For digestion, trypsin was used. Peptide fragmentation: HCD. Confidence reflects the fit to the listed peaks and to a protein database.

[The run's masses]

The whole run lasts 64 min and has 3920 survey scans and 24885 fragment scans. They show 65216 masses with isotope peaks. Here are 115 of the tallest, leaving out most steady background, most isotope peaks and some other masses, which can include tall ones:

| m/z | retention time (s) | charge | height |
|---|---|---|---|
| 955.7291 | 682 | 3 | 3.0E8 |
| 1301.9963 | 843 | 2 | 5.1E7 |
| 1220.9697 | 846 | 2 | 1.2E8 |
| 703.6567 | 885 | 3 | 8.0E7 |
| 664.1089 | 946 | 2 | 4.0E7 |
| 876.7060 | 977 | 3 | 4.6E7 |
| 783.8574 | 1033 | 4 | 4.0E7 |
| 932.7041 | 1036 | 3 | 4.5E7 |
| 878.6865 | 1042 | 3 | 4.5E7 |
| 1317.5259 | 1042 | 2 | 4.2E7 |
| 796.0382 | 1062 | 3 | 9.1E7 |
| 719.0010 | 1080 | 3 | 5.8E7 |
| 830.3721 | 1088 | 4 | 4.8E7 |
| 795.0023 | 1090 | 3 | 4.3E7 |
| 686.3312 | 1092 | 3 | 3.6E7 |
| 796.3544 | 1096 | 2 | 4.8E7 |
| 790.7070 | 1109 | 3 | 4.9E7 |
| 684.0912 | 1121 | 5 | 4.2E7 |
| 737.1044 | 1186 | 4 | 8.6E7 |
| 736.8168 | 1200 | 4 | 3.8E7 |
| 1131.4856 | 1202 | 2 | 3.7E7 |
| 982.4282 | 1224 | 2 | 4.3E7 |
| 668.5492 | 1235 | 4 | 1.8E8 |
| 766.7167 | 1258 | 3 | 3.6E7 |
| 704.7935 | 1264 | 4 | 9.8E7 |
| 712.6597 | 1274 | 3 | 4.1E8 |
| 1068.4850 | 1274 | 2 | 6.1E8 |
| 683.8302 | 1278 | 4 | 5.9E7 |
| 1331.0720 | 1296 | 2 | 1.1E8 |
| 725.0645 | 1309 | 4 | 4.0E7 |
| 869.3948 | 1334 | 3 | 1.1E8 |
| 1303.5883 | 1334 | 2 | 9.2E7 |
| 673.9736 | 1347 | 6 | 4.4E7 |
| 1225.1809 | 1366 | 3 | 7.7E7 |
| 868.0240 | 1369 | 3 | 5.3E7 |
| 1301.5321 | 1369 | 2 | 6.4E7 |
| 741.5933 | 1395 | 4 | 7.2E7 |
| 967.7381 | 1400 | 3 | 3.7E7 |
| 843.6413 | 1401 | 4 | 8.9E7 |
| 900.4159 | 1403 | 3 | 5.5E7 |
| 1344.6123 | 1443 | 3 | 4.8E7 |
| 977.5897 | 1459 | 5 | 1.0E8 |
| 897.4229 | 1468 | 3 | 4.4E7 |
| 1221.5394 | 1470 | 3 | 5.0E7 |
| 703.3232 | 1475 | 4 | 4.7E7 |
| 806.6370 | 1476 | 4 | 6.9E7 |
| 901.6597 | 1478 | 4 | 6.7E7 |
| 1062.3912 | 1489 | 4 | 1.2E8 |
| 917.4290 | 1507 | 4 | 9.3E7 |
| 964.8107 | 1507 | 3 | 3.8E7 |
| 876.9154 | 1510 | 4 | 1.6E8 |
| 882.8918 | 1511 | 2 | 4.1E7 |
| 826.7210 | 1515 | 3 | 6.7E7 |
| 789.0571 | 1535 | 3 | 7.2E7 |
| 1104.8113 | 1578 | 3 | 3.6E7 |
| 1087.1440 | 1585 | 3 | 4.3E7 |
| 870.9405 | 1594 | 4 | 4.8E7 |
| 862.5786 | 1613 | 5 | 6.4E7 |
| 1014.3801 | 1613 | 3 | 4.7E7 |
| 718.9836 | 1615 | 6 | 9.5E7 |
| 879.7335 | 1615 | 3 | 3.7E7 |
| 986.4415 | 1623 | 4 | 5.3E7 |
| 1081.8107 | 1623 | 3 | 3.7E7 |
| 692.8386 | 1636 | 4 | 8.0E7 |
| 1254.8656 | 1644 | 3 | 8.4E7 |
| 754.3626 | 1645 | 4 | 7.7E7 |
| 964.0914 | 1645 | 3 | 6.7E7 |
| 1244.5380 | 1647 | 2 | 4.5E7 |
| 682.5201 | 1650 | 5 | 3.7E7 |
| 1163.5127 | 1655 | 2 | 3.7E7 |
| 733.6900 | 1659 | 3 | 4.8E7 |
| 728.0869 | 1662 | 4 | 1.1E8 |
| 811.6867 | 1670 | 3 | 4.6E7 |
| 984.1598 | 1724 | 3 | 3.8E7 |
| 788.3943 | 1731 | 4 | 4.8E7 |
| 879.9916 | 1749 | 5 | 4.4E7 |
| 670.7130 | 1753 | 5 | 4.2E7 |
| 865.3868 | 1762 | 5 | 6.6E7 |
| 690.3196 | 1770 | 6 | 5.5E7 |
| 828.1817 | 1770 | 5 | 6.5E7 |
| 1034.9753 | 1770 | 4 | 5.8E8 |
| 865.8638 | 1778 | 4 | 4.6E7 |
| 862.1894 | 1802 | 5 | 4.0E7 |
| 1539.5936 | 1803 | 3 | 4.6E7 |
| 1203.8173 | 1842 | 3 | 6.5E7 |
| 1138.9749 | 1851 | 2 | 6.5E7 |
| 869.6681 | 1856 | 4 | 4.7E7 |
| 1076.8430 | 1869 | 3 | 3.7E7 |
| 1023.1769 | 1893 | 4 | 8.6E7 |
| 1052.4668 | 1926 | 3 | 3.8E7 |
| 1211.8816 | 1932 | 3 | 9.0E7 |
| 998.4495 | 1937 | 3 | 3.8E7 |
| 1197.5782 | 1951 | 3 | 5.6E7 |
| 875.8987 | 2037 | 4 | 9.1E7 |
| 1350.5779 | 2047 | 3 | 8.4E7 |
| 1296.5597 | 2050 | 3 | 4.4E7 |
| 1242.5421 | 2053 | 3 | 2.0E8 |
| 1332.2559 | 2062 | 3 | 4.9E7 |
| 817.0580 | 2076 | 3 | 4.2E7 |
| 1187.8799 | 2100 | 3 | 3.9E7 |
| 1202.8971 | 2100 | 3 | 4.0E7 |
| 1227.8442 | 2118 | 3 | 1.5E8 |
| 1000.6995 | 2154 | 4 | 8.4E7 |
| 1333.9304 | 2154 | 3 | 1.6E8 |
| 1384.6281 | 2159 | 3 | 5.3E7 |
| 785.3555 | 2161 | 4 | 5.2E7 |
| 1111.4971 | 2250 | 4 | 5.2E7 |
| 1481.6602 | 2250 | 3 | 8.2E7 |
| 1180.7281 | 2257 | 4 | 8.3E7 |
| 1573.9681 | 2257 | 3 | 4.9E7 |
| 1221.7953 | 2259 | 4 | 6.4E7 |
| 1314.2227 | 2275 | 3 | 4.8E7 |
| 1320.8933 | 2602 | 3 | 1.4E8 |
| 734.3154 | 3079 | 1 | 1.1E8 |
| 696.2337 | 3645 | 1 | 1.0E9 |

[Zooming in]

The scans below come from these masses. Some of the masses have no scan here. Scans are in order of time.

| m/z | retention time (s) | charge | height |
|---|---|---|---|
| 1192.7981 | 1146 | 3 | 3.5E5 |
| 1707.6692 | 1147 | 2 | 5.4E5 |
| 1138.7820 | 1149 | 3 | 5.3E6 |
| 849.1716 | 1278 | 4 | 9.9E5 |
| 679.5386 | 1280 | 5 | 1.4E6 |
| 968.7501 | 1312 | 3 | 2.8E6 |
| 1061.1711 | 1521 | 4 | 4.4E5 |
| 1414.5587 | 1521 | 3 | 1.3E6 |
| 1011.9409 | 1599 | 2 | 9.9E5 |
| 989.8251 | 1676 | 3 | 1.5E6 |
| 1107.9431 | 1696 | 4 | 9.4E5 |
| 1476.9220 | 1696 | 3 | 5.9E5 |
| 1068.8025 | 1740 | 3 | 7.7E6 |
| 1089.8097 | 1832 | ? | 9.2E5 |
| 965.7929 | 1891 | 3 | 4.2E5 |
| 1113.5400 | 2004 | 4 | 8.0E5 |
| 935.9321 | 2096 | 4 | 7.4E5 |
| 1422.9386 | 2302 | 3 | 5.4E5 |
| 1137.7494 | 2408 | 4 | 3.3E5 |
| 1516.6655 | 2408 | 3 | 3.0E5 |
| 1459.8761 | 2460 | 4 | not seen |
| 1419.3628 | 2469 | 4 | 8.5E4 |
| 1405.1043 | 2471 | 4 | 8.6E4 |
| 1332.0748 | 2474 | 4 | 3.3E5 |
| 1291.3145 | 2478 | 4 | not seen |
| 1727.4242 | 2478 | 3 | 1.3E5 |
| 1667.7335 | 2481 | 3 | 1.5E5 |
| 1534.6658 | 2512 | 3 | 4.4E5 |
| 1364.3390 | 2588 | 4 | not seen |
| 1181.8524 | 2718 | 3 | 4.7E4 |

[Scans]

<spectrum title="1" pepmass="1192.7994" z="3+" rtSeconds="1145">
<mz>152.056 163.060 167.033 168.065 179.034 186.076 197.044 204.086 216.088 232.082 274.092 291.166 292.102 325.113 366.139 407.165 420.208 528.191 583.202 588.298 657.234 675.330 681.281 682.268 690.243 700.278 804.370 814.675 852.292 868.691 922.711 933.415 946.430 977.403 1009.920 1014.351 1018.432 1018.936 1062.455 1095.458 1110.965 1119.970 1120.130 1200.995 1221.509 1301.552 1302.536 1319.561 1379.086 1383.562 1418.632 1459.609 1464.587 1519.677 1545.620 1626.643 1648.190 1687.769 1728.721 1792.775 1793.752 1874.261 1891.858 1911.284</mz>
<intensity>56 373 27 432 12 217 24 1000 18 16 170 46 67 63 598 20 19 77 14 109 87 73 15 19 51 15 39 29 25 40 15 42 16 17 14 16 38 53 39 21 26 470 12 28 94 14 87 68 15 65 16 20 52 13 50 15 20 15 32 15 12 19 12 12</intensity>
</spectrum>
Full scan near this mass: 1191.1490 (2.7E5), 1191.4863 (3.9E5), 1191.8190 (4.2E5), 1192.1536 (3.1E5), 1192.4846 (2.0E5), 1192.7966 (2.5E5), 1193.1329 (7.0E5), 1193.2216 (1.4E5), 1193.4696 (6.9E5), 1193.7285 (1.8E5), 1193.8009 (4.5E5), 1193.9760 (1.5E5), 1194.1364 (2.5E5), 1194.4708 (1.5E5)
What each peak is:
- y3, 291.166
- y4, 420.208
- y6, 588.298
- y7, 675.330
- y8, 804.370
- y9, 933.415
- y10, 1062.455
- y12, 1319.561
- y13, 1418.632
- y14, 1519.677
- y17, 1792.775
- b14, 1545.620
- y12-H2O, 1301.552
- y12-NH3, 1302.536
- b7-NH3, 700.278
- HexNAc-2H2O, 168.065
- HexNAc-H2O, 186.076
- HexNAc, 204.086
- HexHexNAc, 366.139
- Hex2HexNAc, 528.191
- Y2+++, 814.675
- Y3+++, 868.691
- Y4+++, 922.711
- Y0++, 1018.432
- Y1++, 1119.970
- Y2++, 1221.509
- Y4++, 1383.562
- Y5++, 1464.587
- Y0++ iso1, 1018.936
Possible identities:
- ENGTDTVQEEEESPAEGSK carrying about 1541 Da of N-glycan of unsettled composition (prob. 90%)

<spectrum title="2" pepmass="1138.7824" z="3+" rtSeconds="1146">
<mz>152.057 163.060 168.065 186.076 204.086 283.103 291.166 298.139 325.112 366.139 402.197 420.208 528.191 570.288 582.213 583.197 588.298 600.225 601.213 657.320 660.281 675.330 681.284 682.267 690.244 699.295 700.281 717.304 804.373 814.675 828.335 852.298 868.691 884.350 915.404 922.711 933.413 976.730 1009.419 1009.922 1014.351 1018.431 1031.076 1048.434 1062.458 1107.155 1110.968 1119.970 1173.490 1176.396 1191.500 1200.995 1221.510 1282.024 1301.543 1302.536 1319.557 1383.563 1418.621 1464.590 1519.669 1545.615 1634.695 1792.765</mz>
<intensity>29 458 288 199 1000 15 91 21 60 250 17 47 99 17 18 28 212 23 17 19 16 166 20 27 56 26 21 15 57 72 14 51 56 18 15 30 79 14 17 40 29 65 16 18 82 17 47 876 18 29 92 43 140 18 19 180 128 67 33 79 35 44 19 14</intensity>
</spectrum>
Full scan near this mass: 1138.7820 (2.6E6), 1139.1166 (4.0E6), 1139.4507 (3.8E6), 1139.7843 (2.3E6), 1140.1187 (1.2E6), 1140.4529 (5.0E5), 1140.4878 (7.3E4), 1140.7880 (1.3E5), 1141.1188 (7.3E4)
What each peak is:
- y3, 291.166
- y4, 420.208
- y6, 588.298
- y7, 675.330
- y8, 804.373
- y9, 933.413
- y10, 1062.458
- y11, 1191.500
- y12, 1319.557
- y12++, 660.281
- y13, 1418.621
- y14, 1519.669
- y15, 1634.695
- y17, 1792.765
- b7, 717.304
- b14, 1545.615
- y4-H2O, 402.197
- y6-H2O, 570.288
- y7-H2O, 657.320
- y9-H2O, 915.404
- y11-H2O, 1173.490
- y12-H2O, 1301.543
- y12-NH3, 1302.536
- b3-H2O, 283.103
- b6-H2O, 600.225
- b6-NH3, 601.213
- b7-H2O, 699.295
- b7-NH3, 700.281
- b8-NH3, 828.335
- HexNAc-2H2O, 168.065
- HexNAc-H2O, 186.076
- HexNAc, 204.086
- HexHexNAc, 366.139
- Hex2HexNAc, 528.191
- Y2+++, 814.675
- Y3+++, 868.691
- Y4+++, 922.711
- Y5+++, 976.730
- Y0++, 1018.431
- Y1++, 1119.970
- Y2++, 1221.510
- Y4++, 1383.563
- Y5++, 1464.590
- int. PAE, 298.139
Possible identities:
- EN[+1378.4757]GTDTVQEEEESPAEGSK (prob. 90%)

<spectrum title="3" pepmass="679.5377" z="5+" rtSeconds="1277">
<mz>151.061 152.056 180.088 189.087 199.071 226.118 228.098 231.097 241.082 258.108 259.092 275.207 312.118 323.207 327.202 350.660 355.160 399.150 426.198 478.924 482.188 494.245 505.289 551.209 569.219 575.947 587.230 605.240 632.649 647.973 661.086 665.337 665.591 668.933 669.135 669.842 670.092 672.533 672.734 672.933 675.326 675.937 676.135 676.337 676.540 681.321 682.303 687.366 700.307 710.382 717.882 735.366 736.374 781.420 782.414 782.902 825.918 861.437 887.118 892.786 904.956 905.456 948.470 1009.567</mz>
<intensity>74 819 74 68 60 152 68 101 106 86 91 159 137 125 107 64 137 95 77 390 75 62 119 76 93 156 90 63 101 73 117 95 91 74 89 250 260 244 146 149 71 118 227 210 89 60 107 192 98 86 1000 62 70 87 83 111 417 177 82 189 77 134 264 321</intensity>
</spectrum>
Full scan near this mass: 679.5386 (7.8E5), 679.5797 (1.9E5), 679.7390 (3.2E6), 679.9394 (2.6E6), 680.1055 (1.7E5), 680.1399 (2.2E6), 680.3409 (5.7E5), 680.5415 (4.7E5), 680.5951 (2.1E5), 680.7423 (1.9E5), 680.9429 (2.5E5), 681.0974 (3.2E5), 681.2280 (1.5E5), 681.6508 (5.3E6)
What each peak is:
- y2, 275.207
- y6, 687.366
- y9, 1009.567
- y9++, 505.289
- y13++, 717.882
- y13+++, 478.924
- y15++, 825.918
- y16++, 861.437
- y17++, 904.956
- y18++, 948.470
- y18+++, 632.649
- y26+++, 892.786
- b2, 259.092
- b6, 605.240
- b2-H2O, 241.082
- b3-H2O, 312.118
- b4-H2O, 399.150
- b6-H2O, 587.230
- a2, 231.097
- parent-H2O^5, 675.937
- parent-NH3^5, 676.135
- int. ST, 189.087
- int. PQ, 226.118
- int. QE, 258.108
- int. PPK, 323.207
- int. PTK, 327.202
- int. EPQ, 355.160
- int. PQEA, 426.198
- parent-NH3^5 iso1, 676.337
- parent-NH3^5 iso2, 676.540
- y17++ iso1, 905.456
Possible identities:
- EEASTSLPTKPTQGASSASEPQEAPPKPAEDKK (prob. 90%)

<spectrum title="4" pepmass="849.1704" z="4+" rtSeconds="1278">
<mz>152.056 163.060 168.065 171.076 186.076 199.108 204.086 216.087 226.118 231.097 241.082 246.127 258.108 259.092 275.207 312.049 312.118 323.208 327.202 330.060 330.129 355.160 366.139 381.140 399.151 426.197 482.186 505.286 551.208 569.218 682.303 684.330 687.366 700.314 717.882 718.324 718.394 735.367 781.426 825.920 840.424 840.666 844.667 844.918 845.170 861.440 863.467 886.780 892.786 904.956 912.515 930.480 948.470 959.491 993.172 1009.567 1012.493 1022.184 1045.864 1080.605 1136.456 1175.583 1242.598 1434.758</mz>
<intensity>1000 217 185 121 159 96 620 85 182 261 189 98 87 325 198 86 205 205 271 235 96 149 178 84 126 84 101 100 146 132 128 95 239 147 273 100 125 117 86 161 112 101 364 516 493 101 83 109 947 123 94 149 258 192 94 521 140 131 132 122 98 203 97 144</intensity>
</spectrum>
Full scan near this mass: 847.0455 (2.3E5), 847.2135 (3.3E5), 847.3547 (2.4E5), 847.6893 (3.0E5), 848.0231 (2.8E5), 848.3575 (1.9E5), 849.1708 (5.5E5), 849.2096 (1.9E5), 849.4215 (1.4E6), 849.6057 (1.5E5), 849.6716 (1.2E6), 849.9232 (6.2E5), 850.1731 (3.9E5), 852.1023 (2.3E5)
The same neutral mass as scan 3, in a different charge state and at about the same time. Shared peaks include that scan's y9, y9++, y13++, y15++, y16++, y17++, y18++ and y26+++.
What each peak is:
- y2, 275.207
- y6, 687.366
- y8, 912.515
- y9, 1009.567
- y9++, 505.286
- y10, 1080.605
- y13, 1434.758
- y13++, 717.882
- y15++, 825.920
- y16++, 861.440
- y17++, 904.956
- y18++, 948.470
- y20++, 1012.493
- y23++, 1175.583
- y26+++, 892.786
- y27+++, 930.480
- y28+++, 959.491
- y29+++, 993.172
- y30+++, 1022.184
- y31+++, 1045.864
- b2, 259.092
- b3, 330.129
- b7, 718.324
- b2-H2O, 241.082
- b3-H2O, 312.118
- b4-H2O, 399.151
- b7-H2O, 700.314
- a2, 231.097
- parent-H2O++++, 844.667
- parent-NH3++++, 844.918
- int. PT, 199.108
- int. PQ, 226.118
- int. QE, 258.108
- int. PPK, 323.208
- int. PTK, 327.202
- int. EPQ, 355.160
- int. PQEA, 426.197
- parent-NH3++++ iso1, 845.170
Possible identities:
- EEASTSLPTKPTQGASSASEPQEAPPKPAEDKK (prob. 99%)

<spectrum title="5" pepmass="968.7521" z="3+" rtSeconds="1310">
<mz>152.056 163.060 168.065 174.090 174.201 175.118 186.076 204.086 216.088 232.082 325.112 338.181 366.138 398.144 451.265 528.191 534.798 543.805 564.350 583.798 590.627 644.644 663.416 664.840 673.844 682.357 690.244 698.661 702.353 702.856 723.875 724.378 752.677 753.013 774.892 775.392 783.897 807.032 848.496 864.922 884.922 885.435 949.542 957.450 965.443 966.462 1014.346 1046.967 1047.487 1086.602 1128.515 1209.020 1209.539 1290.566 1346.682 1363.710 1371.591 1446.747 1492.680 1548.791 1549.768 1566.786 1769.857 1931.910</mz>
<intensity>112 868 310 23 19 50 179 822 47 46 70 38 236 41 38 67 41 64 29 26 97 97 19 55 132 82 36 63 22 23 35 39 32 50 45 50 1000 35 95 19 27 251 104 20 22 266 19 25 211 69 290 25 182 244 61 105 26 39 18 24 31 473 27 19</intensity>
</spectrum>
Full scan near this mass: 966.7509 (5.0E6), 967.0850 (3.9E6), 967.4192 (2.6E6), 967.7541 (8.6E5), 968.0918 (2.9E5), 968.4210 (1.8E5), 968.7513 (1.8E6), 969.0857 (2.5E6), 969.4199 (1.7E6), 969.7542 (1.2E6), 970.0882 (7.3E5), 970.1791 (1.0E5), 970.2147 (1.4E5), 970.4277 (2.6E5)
What each peak is:
- y1, 175.118
- y2, 338.181
- y3, 451.265
- y4, 564.350
- y5, 663.416
- y7, 848.496
- y8, 949.542
- y9, 1086.602
- y9++, 543.805
- y9-H2O++, 534.798
- b3-NH3, 398.144
- HexNAc-2H2O, 168.065
- HexNAc-H2O, 186.076
- HexNAc, 204.086
- HexHexNAc, 366.138
- Hex2HexNAc, 528.191
- Y2+++, 590.627
- Y3+++, 644.644
- Y0++, 682.357
- Y4+++, 698.661
- Y5+++, 752.677
- Y1++, 783.897
- Y2++, 885.435
- Y3++, 966.462
- Y4++, 1047.487
- Y5++, 1128.515
- Y0, 1363.710
- Y1, 1566.786
- Y2, 1769.857
- Y3, 1931.910
- Y5+++ iso1, 753.013
Possible identities:
- YNHTGQVIIYR with an N-glycan of about 1541 Da, composition not settled (prob. 90%)

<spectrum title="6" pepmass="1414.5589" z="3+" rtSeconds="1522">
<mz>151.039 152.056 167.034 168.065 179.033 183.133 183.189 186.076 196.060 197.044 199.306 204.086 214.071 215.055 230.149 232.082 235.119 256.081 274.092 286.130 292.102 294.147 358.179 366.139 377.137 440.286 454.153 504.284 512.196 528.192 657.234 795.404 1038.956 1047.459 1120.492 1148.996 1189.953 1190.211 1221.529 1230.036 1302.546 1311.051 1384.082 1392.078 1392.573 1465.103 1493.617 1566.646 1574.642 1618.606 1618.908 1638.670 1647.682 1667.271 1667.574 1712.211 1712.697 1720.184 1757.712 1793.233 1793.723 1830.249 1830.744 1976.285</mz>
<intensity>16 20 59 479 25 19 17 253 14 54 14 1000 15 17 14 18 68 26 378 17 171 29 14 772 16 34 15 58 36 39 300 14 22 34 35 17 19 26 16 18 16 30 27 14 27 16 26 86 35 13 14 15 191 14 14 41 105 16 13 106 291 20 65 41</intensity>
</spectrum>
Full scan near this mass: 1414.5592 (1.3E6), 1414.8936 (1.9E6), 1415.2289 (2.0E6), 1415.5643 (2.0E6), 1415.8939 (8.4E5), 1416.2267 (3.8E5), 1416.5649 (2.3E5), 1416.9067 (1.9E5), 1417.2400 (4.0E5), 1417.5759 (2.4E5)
What each peak is:
- y2, 294.147
- y4, 504.284
- y6, 795.404
- b2, 235.119
- y2-CH4SO, 230.149
- y4-CH4SO, 440.286
- b3-H2O, 377.137
- HexNAc-2H2O, 168.065
- HexNAc-H2O, 186.076
- HexNAc, 204.086
- NeuAc-H2O, 274.092
- NeuAc, 292.102
- HexHexNAc, 366.139
- HexHexNAcFuc, 512.196
- Hex2HexNAc, 528.192
- HexHexNAcNeuAc, 657.234
- Y1++, 1047.459
- Y1+Fuc++, 1120.492
- Y2++, 1148.996
- Y3++, 1230.036
- Y4++, 1311.051
- Y5++, 1392.078
- int. PLM[+15.9949], 358.179
- Y5++ iso1, 1392.573
Possible identities:
- HPC[+57.0215]N[+2350.8304]ITEEDYQPLM[+15.9949]K (prob. 90%)

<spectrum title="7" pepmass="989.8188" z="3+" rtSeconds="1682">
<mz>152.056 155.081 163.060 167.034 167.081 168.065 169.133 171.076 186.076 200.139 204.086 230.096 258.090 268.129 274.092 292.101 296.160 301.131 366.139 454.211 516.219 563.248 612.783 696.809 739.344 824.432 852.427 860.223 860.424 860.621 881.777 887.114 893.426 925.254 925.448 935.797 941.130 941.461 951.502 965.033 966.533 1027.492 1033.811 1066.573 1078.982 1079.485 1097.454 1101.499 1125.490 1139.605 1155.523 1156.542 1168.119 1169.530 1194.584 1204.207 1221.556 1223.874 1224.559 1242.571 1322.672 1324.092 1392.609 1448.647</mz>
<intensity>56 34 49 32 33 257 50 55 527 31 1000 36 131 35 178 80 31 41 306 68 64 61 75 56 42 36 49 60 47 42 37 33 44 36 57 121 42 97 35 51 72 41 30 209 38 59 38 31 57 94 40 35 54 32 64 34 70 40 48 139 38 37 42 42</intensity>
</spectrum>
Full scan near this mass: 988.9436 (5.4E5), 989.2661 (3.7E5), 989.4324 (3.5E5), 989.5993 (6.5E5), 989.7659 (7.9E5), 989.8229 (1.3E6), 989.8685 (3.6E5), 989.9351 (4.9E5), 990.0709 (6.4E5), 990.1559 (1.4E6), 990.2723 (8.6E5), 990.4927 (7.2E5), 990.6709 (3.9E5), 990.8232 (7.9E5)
What each peak is: nothing assigned
Possible identities: no peptide assigned

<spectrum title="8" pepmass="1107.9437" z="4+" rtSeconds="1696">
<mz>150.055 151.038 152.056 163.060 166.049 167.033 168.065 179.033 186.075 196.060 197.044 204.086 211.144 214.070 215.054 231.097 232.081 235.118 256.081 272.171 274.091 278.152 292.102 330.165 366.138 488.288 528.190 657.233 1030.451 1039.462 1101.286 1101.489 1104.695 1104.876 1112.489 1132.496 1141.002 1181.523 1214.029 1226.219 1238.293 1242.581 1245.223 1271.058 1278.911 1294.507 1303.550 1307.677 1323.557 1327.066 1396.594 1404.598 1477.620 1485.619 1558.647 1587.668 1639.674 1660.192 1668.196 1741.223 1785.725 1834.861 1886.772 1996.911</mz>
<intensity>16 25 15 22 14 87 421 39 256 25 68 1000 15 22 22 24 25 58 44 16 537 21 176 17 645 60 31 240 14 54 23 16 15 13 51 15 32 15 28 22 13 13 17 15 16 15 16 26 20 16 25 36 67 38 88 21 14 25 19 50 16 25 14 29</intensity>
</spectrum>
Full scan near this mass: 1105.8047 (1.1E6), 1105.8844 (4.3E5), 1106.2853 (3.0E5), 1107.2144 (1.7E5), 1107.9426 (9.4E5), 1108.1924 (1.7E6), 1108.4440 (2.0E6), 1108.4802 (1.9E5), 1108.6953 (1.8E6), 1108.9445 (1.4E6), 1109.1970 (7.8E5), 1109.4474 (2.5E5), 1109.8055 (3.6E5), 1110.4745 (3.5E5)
What each peak is:
- y2, 278.152
- y4, 488.288
- b2, 235.118
- HexNAc-2H2O, 168.065
- HexNAc-H2O, 186.075
- HexNAc, 204.086
- NeuAc-H2O, 274.091
- NeuAc, 292.102
- HexHexNAc, 366.138
- Hex2HexNAc, 528.190
- HexHexNAcNeuAc, 657.233
- Y1++, 1039.462
- Y1+Fuc++, 1112.489
- Y2++, 1141.002
- Y2+Fuc++, 1214.029
- int. PL, 211.144
- int. TE, 231.097
Possible identities:
- HPC[+57.0215]N[+2553.9097]ITEEDYQPLMK (prob. 90%)

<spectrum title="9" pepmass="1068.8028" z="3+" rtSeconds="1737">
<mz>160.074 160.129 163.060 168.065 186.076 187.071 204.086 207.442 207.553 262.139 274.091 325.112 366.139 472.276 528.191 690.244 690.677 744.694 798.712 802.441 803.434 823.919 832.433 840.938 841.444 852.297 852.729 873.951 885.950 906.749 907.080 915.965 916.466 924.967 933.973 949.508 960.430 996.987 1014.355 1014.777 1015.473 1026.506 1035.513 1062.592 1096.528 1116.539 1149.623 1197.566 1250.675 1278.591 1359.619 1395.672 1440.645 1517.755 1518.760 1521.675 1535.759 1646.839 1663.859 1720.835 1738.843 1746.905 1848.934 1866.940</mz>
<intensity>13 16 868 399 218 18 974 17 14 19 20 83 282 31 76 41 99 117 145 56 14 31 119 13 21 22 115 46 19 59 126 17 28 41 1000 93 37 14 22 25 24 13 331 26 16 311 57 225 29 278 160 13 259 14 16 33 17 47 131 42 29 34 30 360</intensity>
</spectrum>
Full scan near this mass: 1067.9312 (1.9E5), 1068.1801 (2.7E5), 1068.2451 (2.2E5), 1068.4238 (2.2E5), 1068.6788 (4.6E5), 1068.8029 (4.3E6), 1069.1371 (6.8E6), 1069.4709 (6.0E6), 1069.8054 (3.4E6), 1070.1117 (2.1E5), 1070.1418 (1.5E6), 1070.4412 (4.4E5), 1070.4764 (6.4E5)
What each peak is:
- y2, 262.139
- y4, 472.276
- y7, 802.441
- y8, 949.508
- y9, 1062.592
- y10, 1149.623
- y11, 1250.675
- b2, 187.071
- b14, 1517.755
- HexNAc-2H2O, 168.065
- HexNAc-H2O, 186.076
- HexNAc, 204.086
- HexHexNAc, 366.139
- Hex2HexNAc, 528.191
- Y2+++, 690.677
- Y3+++, 744.694
- Y4+++, 798.712
- Y0++, 832.433
- Y5+++, 852.729
- Y1++, 933.973
- Y2++, 1035.513
- Y3++, 1116.539
- Y4++, 1197.566
- Y5++, 1278.591
- Y0, 1663.859
- Y1, 1866.940
- b14 iso1, 1518.760
Possible identities:
- GELN[+1540.5285]TSIFSSRPIDK (prob. 90%)

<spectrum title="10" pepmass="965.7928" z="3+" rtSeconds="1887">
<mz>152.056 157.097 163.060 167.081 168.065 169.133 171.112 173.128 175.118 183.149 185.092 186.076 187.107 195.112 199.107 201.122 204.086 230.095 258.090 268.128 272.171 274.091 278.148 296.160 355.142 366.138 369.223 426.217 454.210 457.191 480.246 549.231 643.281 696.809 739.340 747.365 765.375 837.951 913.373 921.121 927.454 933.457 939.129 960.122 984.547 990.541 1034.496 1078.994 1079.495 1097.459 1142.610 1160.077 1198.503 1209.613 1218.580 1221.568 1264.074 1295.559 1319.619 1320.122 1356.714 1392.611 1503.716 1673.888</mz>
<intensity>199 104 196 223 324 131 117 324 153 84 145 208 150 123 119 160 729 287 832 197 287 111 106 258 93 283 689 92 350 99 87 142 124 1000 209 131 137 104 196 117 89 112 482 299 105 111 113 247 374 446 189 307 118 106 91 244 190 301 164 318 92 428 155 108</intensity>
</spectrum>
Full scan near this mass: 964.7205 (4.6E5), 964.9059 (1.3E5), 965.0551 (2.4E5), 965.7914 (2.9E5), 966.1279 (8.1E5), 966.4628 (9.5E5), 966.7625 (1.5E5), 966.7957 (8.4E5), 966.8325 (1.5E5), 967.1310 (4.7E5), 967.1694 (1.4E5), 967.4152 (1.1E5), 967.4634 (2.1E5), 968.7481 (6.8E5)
What each peak is:
- y1, 175.118
- y2, 272.171
- y3, 369.223
- y9, 984.547
- y11, 1142.610
- b2, 201.122
- b25++, 1264.074
- a2, 173.128
- parent-NH3+++, 960.122
Possible identities:
- TVSS[+79.9663]PPTS[+79.9663]PRPGSAATVSASTSNIIPPR (prob. 15%)
- TVSS[+79.9663]PPTSPRPGSAAT[+79.9663]VSASTSNIIPPR (prob. 10%)
- TVSS[+79.9663]PPTSPRPGS[+79.9663]AATVSASTSNIIPPR (prob. 10%)
- TVS[+79.9663]S[+79.9663]PPTSPRPGSAATVSASTSNIIPPR (prob. 5%)
- none of these (prob. 60%)

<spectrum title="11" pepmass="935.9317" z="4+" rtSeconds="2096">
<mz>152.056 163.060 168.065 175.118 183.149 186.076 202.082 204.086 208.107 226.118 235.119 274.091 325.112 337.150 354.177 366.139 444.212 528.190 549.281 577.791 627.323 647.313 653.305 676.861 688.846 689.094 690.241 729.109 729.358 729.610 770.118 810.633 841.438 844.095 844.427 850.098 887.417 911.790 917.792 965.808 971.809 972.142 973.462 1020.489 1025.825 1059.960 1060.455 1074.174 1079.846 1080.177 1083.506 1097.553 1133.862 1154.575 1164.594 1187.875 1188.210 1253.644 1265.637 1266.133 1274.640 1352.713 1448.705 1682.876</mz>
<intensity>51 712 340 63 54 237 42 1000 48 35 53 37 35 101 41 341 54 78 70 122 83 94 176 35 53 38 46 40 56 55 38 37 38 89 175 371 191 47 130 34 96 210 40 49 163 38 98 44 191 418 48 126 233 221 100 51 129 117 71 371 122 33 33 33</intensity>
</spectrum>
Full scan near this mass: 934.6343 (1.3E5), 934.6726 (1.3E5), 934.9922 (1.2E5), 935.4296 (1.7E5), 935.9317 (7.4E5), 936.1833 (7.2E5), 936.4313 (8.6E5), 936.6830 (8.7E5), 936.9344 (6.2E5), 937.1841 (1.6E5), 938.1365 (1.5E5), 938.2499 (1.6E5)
What each peak is: nothing assigned
Possible identities: unknown

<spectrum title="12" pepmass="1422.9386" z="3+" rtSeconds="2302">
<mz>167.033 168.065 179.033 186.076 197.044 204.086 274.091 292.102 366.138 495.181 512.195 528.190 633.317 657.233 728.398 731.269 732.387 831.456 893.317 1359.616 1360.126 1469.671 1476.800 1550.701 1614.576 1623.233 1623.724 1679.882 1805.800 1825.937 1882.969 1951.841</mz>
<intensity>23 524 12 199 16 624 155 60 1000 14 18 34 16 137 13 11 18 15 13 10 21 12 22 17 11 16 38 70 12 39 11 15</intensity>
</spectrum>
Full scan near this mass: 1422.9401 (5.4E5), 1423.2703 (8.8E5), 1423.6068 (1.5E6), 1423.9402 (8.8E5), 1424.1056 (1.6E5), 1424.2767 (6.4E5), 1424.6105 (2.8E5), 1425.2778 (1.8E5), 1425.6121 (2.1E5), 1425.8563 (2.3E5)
What each peak is:
- y6, 633.317
- y7, 732.387
- y8, 831.456
- b7-NH3, 728.398
- HexNAc-2H2O, 168.065
- HexNAc-H2O, 186.076
- HexNAc, 204.086
- NeuAc-H2O, 274.091
- NeuAc, 292.102
- HexHexNAc, 366.138
- HexHexNAcFuc, 512.195
- Hex2HexNAc, 528.190
- HexHexNAcNeuAc, 657.233
- Y0, 1476.800
- Y1, 1679.882
- Y1+Fuc, 1825.937
- Y2, 1882.969
Possible identities:
- VAN[+2789.9993]LTFVVNSLDGK (prob. 90%)

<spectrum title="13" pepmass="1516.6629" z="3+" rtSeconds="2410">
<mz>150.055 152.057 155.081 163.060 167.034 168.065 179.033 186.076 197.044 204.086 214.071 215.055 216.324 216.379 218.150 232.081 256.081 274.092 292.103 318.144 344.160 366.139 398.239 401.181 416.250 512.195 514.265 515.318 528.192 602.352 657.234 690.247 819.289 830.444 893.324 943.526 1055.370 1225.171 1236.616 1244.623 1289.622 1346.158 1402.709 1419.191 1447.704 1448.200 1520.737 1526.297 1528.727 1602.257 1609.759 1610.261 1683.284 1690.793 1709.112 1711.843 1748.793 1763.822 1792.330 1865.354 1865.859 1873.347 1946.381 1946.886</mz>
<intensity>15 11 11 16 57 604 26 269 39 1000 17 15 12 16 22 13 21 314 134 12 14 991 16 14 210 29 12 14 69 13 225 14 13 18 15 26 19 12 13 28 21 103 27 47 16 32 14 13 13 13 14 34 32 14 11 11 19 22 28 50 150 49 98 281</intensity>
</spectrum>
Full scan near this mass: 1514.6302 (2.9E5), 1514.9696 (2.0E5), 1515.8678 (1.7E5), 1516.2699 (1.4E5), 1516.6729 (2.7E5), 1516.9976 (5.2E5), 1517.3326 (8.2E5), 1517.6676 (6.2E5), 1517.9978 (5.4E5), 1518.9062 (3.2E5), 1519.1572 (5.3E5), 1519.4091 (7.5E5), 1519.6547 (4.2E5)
What each peak is:
- y2, 218.150
- y4, 416.250
- y5, 515.318
- y6, 602.352
- b2, 155.081
- b3, 318.144
- b8, 830.444
- b9, 943.526
- b12, 1289.622
- b13, 1402.709
- y4-H2O, 398.239
- b4-H2O, 401.181
- b5-H2O, 514.265
- HexNAc-2H2O, 168.065
- HexNAc-H2O, 186.076
- HexNAc, 204.086
- NeuAc-H2O, 274.092
- NeuAc, 292.103
- HexHexNAc, 366.139
- HexHexNAcFuc, 512.195
- Hex2HexNAc, 528.192
- HexHexNAcNeuAc, 657.234
- Y0++, 1244.623
- Y1++, 1346.158
- Y1+Fuc++, 1419.191
- Y2++, 1447.704
- Y2+Fuc++, 1520.737
- Y3++, 1528.727
- Y4++, 1609.759
- Y5++, 1690.793
- Y2++ iso1, 1448.200
- Y4++ iso1, 1610.261
Possible identities:
- GPYTLQGLLGC[+57.0215]ELGPDN[+2059.7349]TSVPTAK (prob. 90%)

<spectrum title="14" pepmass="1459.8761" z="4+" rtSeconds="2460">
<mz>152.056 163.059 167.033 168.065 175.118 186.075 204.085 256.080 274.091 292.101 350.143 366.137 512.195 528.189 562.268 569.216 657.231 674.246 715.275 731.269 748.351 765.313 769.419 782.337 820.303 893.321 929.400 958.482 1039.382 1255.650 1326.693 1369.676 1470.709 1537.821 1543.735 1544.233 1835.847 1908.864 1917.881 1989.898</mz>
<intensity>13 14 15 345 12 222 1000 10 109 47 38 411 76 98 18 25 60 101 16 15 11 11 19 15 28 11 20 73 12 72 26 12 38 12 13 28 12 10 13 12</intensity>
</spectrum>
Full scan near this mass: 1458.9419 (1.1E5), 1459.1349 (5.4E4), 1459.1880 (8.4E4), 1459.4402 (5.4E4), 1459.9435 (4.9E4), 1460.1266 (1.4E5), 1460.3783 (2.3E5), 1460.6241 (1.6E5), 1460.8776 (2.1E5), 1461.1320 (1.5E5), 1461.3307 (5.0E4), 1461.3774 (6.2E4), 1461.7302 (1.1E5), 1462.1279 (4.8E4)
What each peak is:
- y1, 175.118
- y5, 562.268
- y6, 748.351
- y8, 958.482
- y11, 1255.650
- y12, 1326.693
- b7, 782.337
- b8, 929.400
- b7-NH3, 765.313
- HexNAc-2H2O, 168.065
- HexNAc-H2O, 186.075
- HexNAc, 204.085
- NeuAc-H2O, 274.091
- NeuAc, 292.101
- HexHexNAc, 366.137
- HexHexNAcFuc, 512.195
- Hex2HexNAc, 528.189
- HexHexNAcNeuAc, 657.231
- Y1++, 1470.709
- Y1+Fuc++, 1543.735
- Y1+Fuc++ iso1, 1544.233
Possible identities:
- NPNNDQVFPNGTLAPSIPIWGGSWR carrying about 3098 Da of N-glycan of unsettled composition, taking the precursor as the M+1 isotope peak (prob. 90%)

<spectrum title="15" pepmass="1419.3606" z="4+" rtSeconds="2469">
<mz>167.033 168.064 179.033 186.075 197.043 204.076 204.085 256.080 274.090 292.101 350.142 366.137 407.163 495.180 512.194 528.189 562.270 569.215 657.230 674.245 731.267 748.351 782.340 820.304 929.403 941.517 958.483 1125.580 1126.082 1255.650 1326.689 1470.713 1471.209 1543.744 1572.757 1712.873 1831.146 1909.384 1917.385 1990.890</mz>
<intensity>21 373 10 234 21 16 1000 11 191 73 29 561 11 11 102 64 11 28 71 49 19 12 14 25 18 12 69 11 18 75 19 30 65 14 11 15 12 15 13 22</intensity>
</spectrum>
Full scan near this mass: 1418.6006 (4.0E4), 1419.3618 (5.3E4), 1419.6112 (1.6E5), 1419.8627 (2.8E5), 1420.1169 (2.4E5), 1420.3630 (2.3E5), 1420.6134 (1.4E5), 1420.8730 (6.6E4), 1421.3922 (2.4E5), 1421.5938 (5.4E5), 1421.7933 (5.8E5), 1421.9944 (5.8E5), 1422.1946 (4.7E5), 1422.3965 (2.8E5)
What each peak is:
- y5, 562.270
- y6, 748.351
- y8, 958.483
- y11, 1255.650
- y12, 1326.689
- b7, 782.340
- b8, 929.403
- HexNAc-2H2O, 168.064
- HexNAc-H2O, 186.075
- HexNAc, 204.085
- NeuAc-H2O, 274.090
- NeuAc, 292.101
- HexHexNAc, 366.137
- HexHexNAcFuc, 512.194
- Hex2HexNAc, 528.189
- HexHexNAcNeuAc, 657.230
- Y1++, 1470.713
- Y1+Fuc++, 1543.744
- Y1++ iso1, 1471.209
Possible identities:
- NPNNDQVFPNGTLAPSIPIWGGSWR, glycosylated (about 2936 Da of glycan, composition uncertain), taking the precursor as the M+1 isotope peak (prob. 90%)

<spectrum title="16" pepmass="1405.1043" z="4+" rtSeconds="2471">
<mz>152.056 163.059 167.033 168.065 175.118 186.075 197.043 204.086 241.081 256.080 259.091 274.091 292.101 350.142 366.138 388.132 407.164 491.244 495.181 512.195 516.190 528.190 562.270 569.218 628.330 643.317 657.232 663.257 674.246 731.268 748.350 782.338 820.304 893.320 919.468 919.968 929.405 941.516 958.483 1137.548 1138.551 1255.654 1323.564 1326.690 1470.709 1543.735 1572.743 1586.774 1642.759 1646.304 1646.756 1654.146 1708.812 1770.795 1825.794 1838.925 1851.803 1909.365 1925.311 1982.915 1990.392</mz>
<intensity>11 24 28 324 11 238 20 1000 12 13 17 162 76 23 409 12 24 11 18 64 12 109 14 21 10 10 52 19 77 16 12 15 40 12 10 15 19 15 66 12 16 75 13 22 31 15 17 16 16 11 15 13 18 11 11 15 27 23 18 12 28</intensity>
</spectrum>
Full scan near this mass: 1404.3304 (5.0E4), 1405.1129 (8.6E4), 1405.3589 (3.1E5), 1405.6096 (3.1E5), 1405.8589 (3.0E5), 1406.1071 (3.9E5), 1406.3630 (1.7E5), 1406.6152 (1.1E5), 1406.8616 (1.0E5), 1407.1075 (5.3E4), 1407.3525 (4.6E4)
What each peak is:
- y1, 175.118
- y5, 562.270
- y6, 748.350
- y8, 958.483
- y11, 1255.654
- y11++, 628.330
- y12, 1326.690
- b7, 782.338
- b8, 929.405
- HexNAc-2H2O, 168.065
- HexNAc-H2O, 186.075
- HexNAc, 204.086
- NeuAc-H2O, 274.091
- NeuAc, 292.101
- HexHexNAc, 366.138
- HexHexNAcFuc, 512.195
- Hex2HexNAc, 528.190
- HexHexNAcNeuAc, 657.232
- Y1++, 1470.709
- Y1+Fuc++, 1543.735
Possible identities:
- NPNNDQVFPN[+2878.0154]GTLAPSIPIWGGSWR picked at isotope +2 (prob. 90%)

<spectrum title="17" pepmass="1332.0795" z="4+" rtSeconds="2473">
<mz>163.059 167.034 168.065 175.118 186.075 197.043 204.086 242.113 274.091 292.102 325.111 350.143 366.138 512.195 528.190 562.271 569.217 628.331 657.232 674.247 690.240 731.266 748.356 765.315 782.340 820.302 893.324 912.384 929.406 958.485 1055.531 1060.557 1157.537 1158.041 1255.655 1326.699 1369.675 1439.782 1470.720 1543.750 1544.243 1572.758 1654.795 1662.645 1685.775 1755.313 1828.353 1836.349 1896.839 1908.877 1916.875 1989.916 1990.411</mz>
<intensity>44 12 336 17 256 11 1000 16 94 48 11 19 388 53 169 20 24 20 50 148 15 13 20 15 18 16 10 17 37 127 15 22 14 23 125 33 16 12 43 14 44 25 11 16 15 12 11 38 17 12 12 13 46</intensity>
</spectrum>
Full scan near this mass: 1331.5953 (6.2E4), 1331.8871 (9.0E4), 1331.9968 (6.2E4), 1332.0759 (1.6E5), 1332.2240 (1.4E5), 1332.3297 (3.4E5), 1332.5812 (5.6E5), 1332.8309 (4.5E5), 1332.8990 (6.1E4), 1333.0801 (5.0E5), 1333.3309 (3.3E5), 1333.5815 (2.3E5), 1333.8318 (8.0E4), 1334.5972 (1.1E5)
What each peak is:
- y1, 175.118
- y5, 562.271
- y6, 748.356
- y8, 958.485
- y11, 1255.655
- y11++, 628.331
- y12, 1326.699
- y13, 1439.782
- b7, 782.340
- b8, 929.406
- b7-NH3, 765.315
- b8-NH3, 912.384
- HexNAc-2H2O, 168.065
- HexNAc-H2O, 186.075
- HexNAc, 204.086
- NeuAc-H2O, 274.091
- NeuAc, 292.102
- HexHexNAc, 366.138
- HexHexNAcFuc, 512.195
- Hex2HexNAc, 528.190
- HexHexNAcNeuAc, 657.232
- Y1++, 1470.720
- Y1+Fuc++, 1543.750
- Y1+Fuc++ iso1, 1544.243
Possible identities:
- NPNNDQVFPN[+2586.9200]GTLAPSIPIWGGSWR picked at isotope +1 (prob. 90%)

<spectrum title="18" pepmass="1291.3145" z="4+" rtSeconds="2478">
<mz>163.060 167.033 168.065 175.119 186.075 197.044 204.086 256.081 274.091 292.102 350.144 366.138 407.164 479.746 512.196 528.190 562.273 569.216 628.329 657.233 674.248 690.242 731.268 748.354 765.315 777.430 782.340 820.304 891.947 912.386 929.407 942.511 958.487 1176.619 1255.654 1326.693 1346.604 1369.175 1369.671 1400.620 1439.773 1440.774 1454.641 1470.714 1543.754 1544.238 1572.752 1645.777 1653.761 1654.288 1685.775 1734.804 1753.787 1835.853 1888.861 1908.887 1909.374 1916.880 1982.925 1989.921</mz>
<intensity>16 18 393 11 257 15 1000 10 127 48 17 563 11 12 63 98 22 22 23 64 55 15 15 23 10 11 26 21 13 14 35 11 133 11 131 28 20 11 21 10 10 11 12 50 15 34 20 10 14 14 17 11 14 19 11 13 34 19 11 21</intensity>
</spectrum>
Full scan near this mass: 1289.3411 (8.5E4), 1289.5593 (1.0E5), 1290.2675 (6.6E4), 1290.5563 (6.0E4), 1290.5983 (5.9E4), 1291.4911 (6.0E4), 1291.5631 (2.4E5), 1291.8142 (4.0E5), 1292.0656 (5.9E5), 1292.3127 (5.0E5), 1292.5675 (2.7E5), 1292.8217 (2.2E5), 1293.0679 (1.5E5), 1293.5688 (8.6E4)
What each peak is:
- y1, 175.119
- y5, 562.273
- y6, 748.354
- y8, 958.487
- y8++, 479.746
- y11, 1255.654
- y11++, 628.329
- y12, 1326.693
- y13, 1439.773
- b7, 782.340
- b8, 929.407
- b7-NH3, 765.315
- b8-NH3, 912.386
- HexNAc-2H2O, 168.065
- HexNAc-H2O, 186.075
- HexNAc, 204.086
- NeuAc-H2O, 274.091
- NeuAc, 292.102
- HexHexNAc, 366.138
- HexHexNAcFuc, 512.196
- Hex2HexNAc, 528.190
- HexHexNAcNeuAc, 657.233
- Y0++, 1369.175
- Y1++, 1470.714
- Y1+Fuc++, 1543.754
- Y0++ iso1, 1369.671
- y13 iso1, 1440.774
Possible identities:
- NPNNDQVFPN[+2424.8671]GTLAPSIPIWGGSWR (prob. 90%)

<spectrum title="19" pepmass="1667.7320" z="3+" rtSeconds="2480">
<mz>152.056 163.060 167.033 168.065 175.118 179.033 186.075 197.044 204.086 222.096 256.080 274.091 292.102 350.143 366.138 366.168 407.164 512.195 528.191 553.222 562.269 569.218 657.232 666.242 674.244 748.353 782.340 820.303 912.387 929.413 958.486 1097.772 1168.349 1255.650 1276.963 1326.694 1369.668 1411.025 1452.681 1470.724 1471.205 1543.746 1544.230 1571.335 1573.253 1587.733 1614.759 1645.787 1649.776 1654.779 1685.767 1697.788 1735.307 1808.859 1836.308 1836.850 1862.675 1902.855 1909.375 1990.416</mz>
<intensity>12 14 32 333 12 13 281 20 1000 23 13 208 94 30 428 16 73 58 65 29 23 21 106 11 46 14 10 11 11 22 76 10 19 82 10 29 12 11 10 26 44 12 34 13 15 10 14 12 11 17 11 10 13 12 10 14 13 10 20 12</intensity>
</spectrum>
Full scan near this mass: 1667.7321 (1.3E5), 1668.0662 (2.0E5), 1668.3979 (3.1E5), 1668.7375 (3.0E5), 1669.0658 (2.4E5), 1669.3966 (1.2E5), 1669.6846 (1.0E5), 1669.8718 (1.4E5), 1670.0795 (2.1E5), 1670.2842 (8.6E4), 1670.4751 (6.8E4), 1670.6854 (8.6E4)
What each peak is:
- y1, 175.118
- y5, 562.269
- y6, 748.353
- y8, 958.486
- y11, 1255.650
- y12, 1326.694
- b7, 782.340
- b8, 929.413
- y6-NH3++, 366.168
- b6-NH3, 666.242
- b8-NH3, 912.387
- b16-NH3, 1649.776
- HexNAc-2H2O, 168.065
- HexNAc-H2O, 186.075
- HexNAc, 204.086
- NeuAc-H2O, 274.091
- NeuAc, 292.102
- HexHexNAc, 366.138
- HexHexNAcFuc, 512.195
- Hex2HexNAc, 528.191
- HexHexNAcNeuAc, 657.232
- Y1++, 1470.724
- Y1+Fuc++, 1543.746
Possible identities:
- NPNNDQVFPN[+2262.8143]GTLAPSIPIWGGSWR picked at isotope +1 (prob. 90%)

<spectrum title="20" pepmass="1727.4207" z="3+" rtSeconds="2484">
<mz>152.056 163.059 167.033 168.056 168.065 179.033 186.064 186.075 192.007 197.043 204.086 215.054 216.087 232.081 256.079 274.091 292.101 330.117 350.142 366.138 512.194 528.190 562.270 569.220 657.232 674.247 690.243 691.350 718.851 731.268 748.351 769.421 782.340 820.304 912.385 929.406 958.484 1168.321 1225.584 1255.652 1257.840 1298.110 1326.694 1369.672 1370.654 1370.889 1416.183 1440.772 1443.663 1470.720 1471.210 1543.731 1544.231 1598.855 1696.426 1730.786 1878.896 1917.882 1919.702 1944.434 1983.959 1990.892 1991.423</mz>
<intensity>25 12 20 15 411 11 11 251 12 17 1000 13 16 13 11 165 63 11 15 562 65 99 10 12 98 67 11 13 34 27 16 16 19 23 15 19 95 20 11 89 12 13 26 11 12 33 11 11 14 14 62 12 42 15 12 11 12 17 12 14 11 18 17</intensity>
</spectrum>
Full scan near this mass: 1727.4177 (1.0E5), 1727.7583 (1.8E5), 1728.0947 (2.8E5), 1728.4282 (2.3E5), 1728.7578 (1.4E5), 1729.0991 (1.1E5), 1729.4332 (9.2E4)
What each peak is:
- y5, 562.270
- y6, 748.351
- y8, 958.484
- y11, 1255.652
- y12, 1326.694
- b7, 782.340
- b8, 929.406
- b8-NH3, 912.385
- HexNAc-2H2O, 168.065
- HexNAc-H2O, 186.075
- HexNAc, 204.086
- HexHexNAc, 366.138
- HexHexNAcFuc, 512.194
- Hex2HexNAc, 528.190
- Y1++, 1470.720
- Y1+Fuc++, 1543.731
- Y1+Fuc++ iso1, 1544.231
Possible identities:
- NPNNDQVFPNGTLAPSIPIWGGSWR carrying about 2442 Da of N-glycan of unsettled composition, taking the precursor as the M+1 isotope peak (prob. 90%)

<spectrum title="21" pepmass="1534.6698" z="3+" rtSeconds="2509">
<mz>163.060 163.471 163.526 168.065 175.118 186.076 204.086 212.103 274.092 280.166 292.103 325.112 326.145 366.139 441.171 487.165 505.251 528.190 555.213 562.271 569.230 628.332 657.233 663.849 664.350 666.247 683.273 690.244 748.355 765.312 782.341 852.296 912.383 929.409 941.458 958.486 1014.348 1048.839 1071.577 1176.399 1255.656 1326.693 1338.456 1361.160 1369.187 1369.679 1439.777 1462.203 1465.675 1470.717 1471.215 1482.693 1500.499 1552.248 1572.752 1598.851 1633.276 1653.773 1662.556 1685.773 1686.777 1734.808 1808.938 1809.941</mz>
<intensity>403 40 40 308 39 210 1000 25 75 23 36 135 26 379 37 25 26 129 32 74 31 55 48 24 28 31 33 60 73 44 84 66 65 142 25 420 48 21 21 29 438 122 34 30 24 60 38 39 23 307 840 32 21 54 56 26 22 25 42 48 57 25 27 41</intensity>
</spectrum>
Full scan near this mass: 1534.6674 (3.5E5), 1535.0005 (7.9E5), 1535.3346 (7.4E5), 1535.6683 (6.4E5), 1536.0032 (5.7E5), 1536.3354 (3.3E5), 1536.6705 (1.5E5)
What each peak is:
- y1, 175.118
- y4, 505.251
- y5, 562.271
- y6, 748.355
- y8, 958.486
- y9, 1071.577
- y11, 1255.656
- y11++, 628.332
- y12, 1326.693
- y12++, 663.849
- y13, 1439.777
- y17, 1808.938
- b2, 212.103
- b3, 326.145
- b5, 555.213
- b6, 683.273
- b7, 782.341
- b8, 929.409
- b14, 1482.693
- y8-NH3, 941.458
- b6-NH3, 666.247
- b7-NH3, 765.312
- b8-NH3, 912.383
- b14-NH3, 1465.675
- HexNAc-2H2O, 168.065
- HexNAc-H2O, 186.076
- HexNAc, 204.086
- HexHexNAc, 366.139
- Hex2HexNAc, 528.190
- Y0++, 1369.187
- Y1++, 1470.717
- int. PNND, 441.171
- int. PNNDQ, 569.230
- y12++ iso1, 664.350
- Y0++ iso1, 1369.679
- Y1++ iso1, 1471.215
- y17 iso1, 1809.941
Possible identities:
- NPNNDQVFPNGTLAPSIPIWGGSWR plus an N-glycan near 1865 Da; its composition is open (prob. 90%)

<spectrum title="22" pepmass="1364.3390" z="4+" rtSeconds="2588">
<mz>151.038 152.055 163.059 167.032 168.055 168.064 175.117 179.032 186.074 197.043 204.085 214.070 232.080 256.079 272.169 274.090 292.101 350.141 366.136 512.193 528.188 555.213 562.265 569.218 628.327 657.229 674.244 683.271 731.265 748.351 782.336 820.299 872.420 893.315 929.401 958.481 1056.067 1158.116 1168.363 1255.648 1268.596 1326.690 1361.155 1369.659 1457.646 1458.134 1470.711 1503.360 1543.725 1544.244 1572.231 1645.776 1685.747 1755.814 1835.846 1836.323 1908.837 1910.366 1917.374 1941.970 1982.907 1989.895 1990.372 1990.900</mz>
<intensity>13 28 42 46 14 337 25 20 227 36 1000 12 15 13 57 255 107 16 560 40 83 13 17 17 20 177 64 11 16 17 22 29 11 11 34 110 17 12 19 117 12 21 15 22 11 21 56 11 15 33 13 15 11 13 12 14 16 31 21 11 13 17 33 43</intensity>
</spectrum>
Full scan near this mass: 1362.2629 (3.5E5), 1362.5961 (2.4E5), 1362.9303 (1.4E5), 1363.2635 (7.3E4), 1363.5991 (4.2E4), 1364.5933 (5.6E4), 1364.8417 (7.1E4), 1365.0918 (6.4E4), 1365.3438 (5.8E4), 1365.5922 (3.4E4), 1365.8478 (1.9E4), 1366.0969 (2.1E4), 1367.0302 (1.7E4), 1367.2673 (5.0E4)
What each peak is:
- y1, 175.117
- y5, 562.265
- y6, 748.351
- y8, 958.481
- y11, 1255.648
- y11++, 628.327
- y12, 1326.690
- b5, 555.213
- b6, 683.271
- b7, 782.336
- b8, 929.401
- HexNAc-2H2O, 168.064
- HexNAc-H2O, 186.074
- HexNAc, 204.085
- NeuAc-H2O, 274.090
- NeuAc, 292.101
- HexHexNAc, 366.136
- HexHexNAcFuc, 512.193
- Hex2HexNAc, 528.188
- HexHexNAcNeuAc, 657.229
- Y1++, 1470.711
- Y1+Fuc++, 1543.725
- Y2++, 1572.231
Possible identities:
- NPNNDQVFPN[+2715.9626]GTLAPSIPIWGGSWR picked at isotope +1 (prob. 90%)

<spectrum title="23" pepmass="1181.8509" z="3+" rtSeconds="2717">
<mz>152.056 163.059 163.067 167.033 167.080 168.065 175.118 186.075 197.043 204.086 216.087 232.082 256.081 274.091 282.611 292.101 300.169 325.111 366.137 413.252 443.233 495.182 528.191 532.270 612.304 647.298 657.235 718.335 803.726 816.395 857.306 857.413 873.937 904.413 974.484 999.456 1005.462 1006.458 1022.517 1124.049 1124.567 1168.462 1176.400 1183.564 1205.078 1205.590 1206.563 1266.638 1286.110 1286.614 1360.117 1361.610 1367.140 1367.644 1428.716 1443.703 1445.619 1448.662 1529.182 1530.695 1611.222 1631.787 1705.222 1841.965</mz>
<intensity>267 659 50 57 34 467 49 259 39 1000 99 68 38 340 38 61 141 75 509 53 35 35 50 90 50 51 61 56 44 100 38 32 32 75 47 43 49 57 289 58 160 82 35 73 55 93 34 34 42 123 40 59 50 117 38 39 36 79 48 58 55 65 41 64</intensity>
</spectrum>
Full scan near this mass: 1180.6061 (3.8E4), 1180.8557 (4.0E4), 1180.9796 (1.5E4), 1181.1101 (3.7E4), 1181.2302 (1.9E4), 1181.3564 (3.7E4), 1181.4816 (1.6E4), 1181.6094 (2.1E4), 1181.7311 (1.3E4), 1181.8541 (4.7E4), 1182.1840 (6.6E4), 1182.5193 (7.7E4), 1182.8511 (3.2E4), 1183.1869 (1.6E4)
What each peak is:
- y1, 175.118
- y4, 532.270
- y5, 647.298
- y6, 718.335
- y7, 904.413
- y8, 1005.462
- y12, 1428.716
- b2, 300.169
- b3, 413.252
- HexNAc-2H2O, 168.065
- HexNAc-H2O, 186.075
- HexNAc, 204.086
- HexHexNAc, 366.137
- Hex2HexNAc, 528.191
- Y3+++, 803.726
- Y1++, 1022.517
- Y2++, 1124.049
- Y3++, 1205.078
- Y4++, 1286.110
- Y5++, 1367.140
- y8 iso1, 1006.458
- Y3++ iso1, 1205.590
- Y4++ iso1, 1286.614
- Y5++ iso1, 1367.644
Possible identities:
- LWLPVNLTWADLEDR plus an N-glycan near 1703 Da; its composition is open (prob. 90%)

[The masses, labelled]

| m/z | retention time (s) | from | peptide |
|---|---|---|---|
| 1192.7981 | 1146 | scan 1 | ENGTDTVQEEEESPAEGSK, glycosylated (about 1541 Da of glycan, composition uncertain) |
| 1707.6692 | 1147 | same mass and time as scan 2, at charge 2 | EN[+1378.4757]GTDTVQEEEESPAEGSK |
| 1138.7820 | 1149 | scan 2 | EN[+1378.4757]GTDTVQEEEESPAEGSK |
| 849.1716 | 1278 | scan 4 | EEASTSLPTKPTQGASSASEPQEAPPKPAEDKK |
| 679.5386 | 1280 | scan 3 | EEASTSLPTKPTQGASSASEPQEAPPKPAEDKK |
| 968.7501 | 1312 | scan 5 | YNHTGQVIIYR, glycosylated (about 1541 Da of glycan, composition uncertain) |
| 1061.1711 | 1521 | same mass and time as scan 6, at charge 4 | HPC[+57.0215]N[+2350.8304]ITEEDYQPLM[+15.9949]K |
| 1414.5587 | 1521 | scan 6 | HPC[+57.0215]N[+2350.8304]ITEEDYQPLM[+15.9949]K |
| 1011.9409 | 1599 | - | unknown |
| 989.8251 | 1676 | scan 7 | unknown |
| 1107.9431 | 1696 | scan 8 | HPC[+57.0215]N[+2553.9097]ITEEDYQPLMK |
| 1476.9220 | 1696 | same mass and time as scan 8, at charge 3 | HPC[+57.0215]N[+2553.9097]ITEEDYQPLMK |
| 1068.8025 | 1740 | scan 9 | GELN[+1540.5285]TSIFSSRPIDK |
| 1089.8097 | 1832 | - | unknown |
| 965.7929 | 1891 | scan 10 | TVSS[+79.9663]PPTS[+79.9663]PRPGSAATVSASTSNIIPPR (only a guess) |
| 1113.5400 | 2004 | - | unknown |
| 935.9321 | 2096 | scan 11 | unknown |
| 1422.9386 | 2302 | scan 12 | VAN[+2789.9993]LTFVVNSLDGK |
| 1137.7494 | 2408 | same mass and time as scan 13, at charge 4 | GPYTLQGLLGC[+57.0215]ELGPDN[+2059.7349]TSVPTAK |
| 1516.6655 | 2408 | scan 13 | GPYTLQGLLGC[+57.0215]ELGPDN[+2059.7349]TSVPTAK |
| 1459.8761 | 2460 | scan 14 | NPNNDQVFPNGTLAPSIPIWGGSWR plus an N-glycan near 3098 Da; its composition is open, taking the precursor as the M+1 isotope peak |
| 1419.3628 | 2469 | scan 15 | NPNNDQVFPNGTLAPSIPIWGGSWR carrying about 2936 Da of N-glycan of unsettled composition, taking the precursor as the M+1 isotope peak |
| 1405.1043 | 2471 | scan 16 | NPNNDQVFPN[+2878.0154]GTLAPSIPIWGGSWR picked at isotope +2 |
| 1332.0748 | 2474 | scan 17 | NPNNDQVFPN[+2586.9200]GTLAPSIPIWGGSWR picked at isotope +1 |
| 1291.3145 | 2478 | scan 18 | NPNNDQVFPN[+2424.8671]GTLAPSIPIWGGSWR |
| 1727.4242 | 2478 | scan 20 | NPNNDQVFPNGTLAPSIPIWGGSWR plus an N-glycan near 2442 Da; its composition is open, taking the precursor as the M+1 isotope peak |
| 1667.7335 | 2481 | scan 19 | NPNNDQVFPN[+2262.8143]GTLAPSIPIWGGSWR picked at isotope +1 |
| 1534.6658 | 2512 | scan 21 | NPNNDQVFPNGTLAPSIPIWGGSWR with an N-glycan of about 1865 Da, composition not settled |
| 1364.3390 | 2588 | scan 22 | NPNNDQVFPN[+2715.9626]GTLAPSIPIWGGSWR picked at isotope +1 |
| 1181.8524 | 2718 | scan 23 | LWLPVNLTWADLEDR with an N-glycan of about 1703 Da, composition not settled |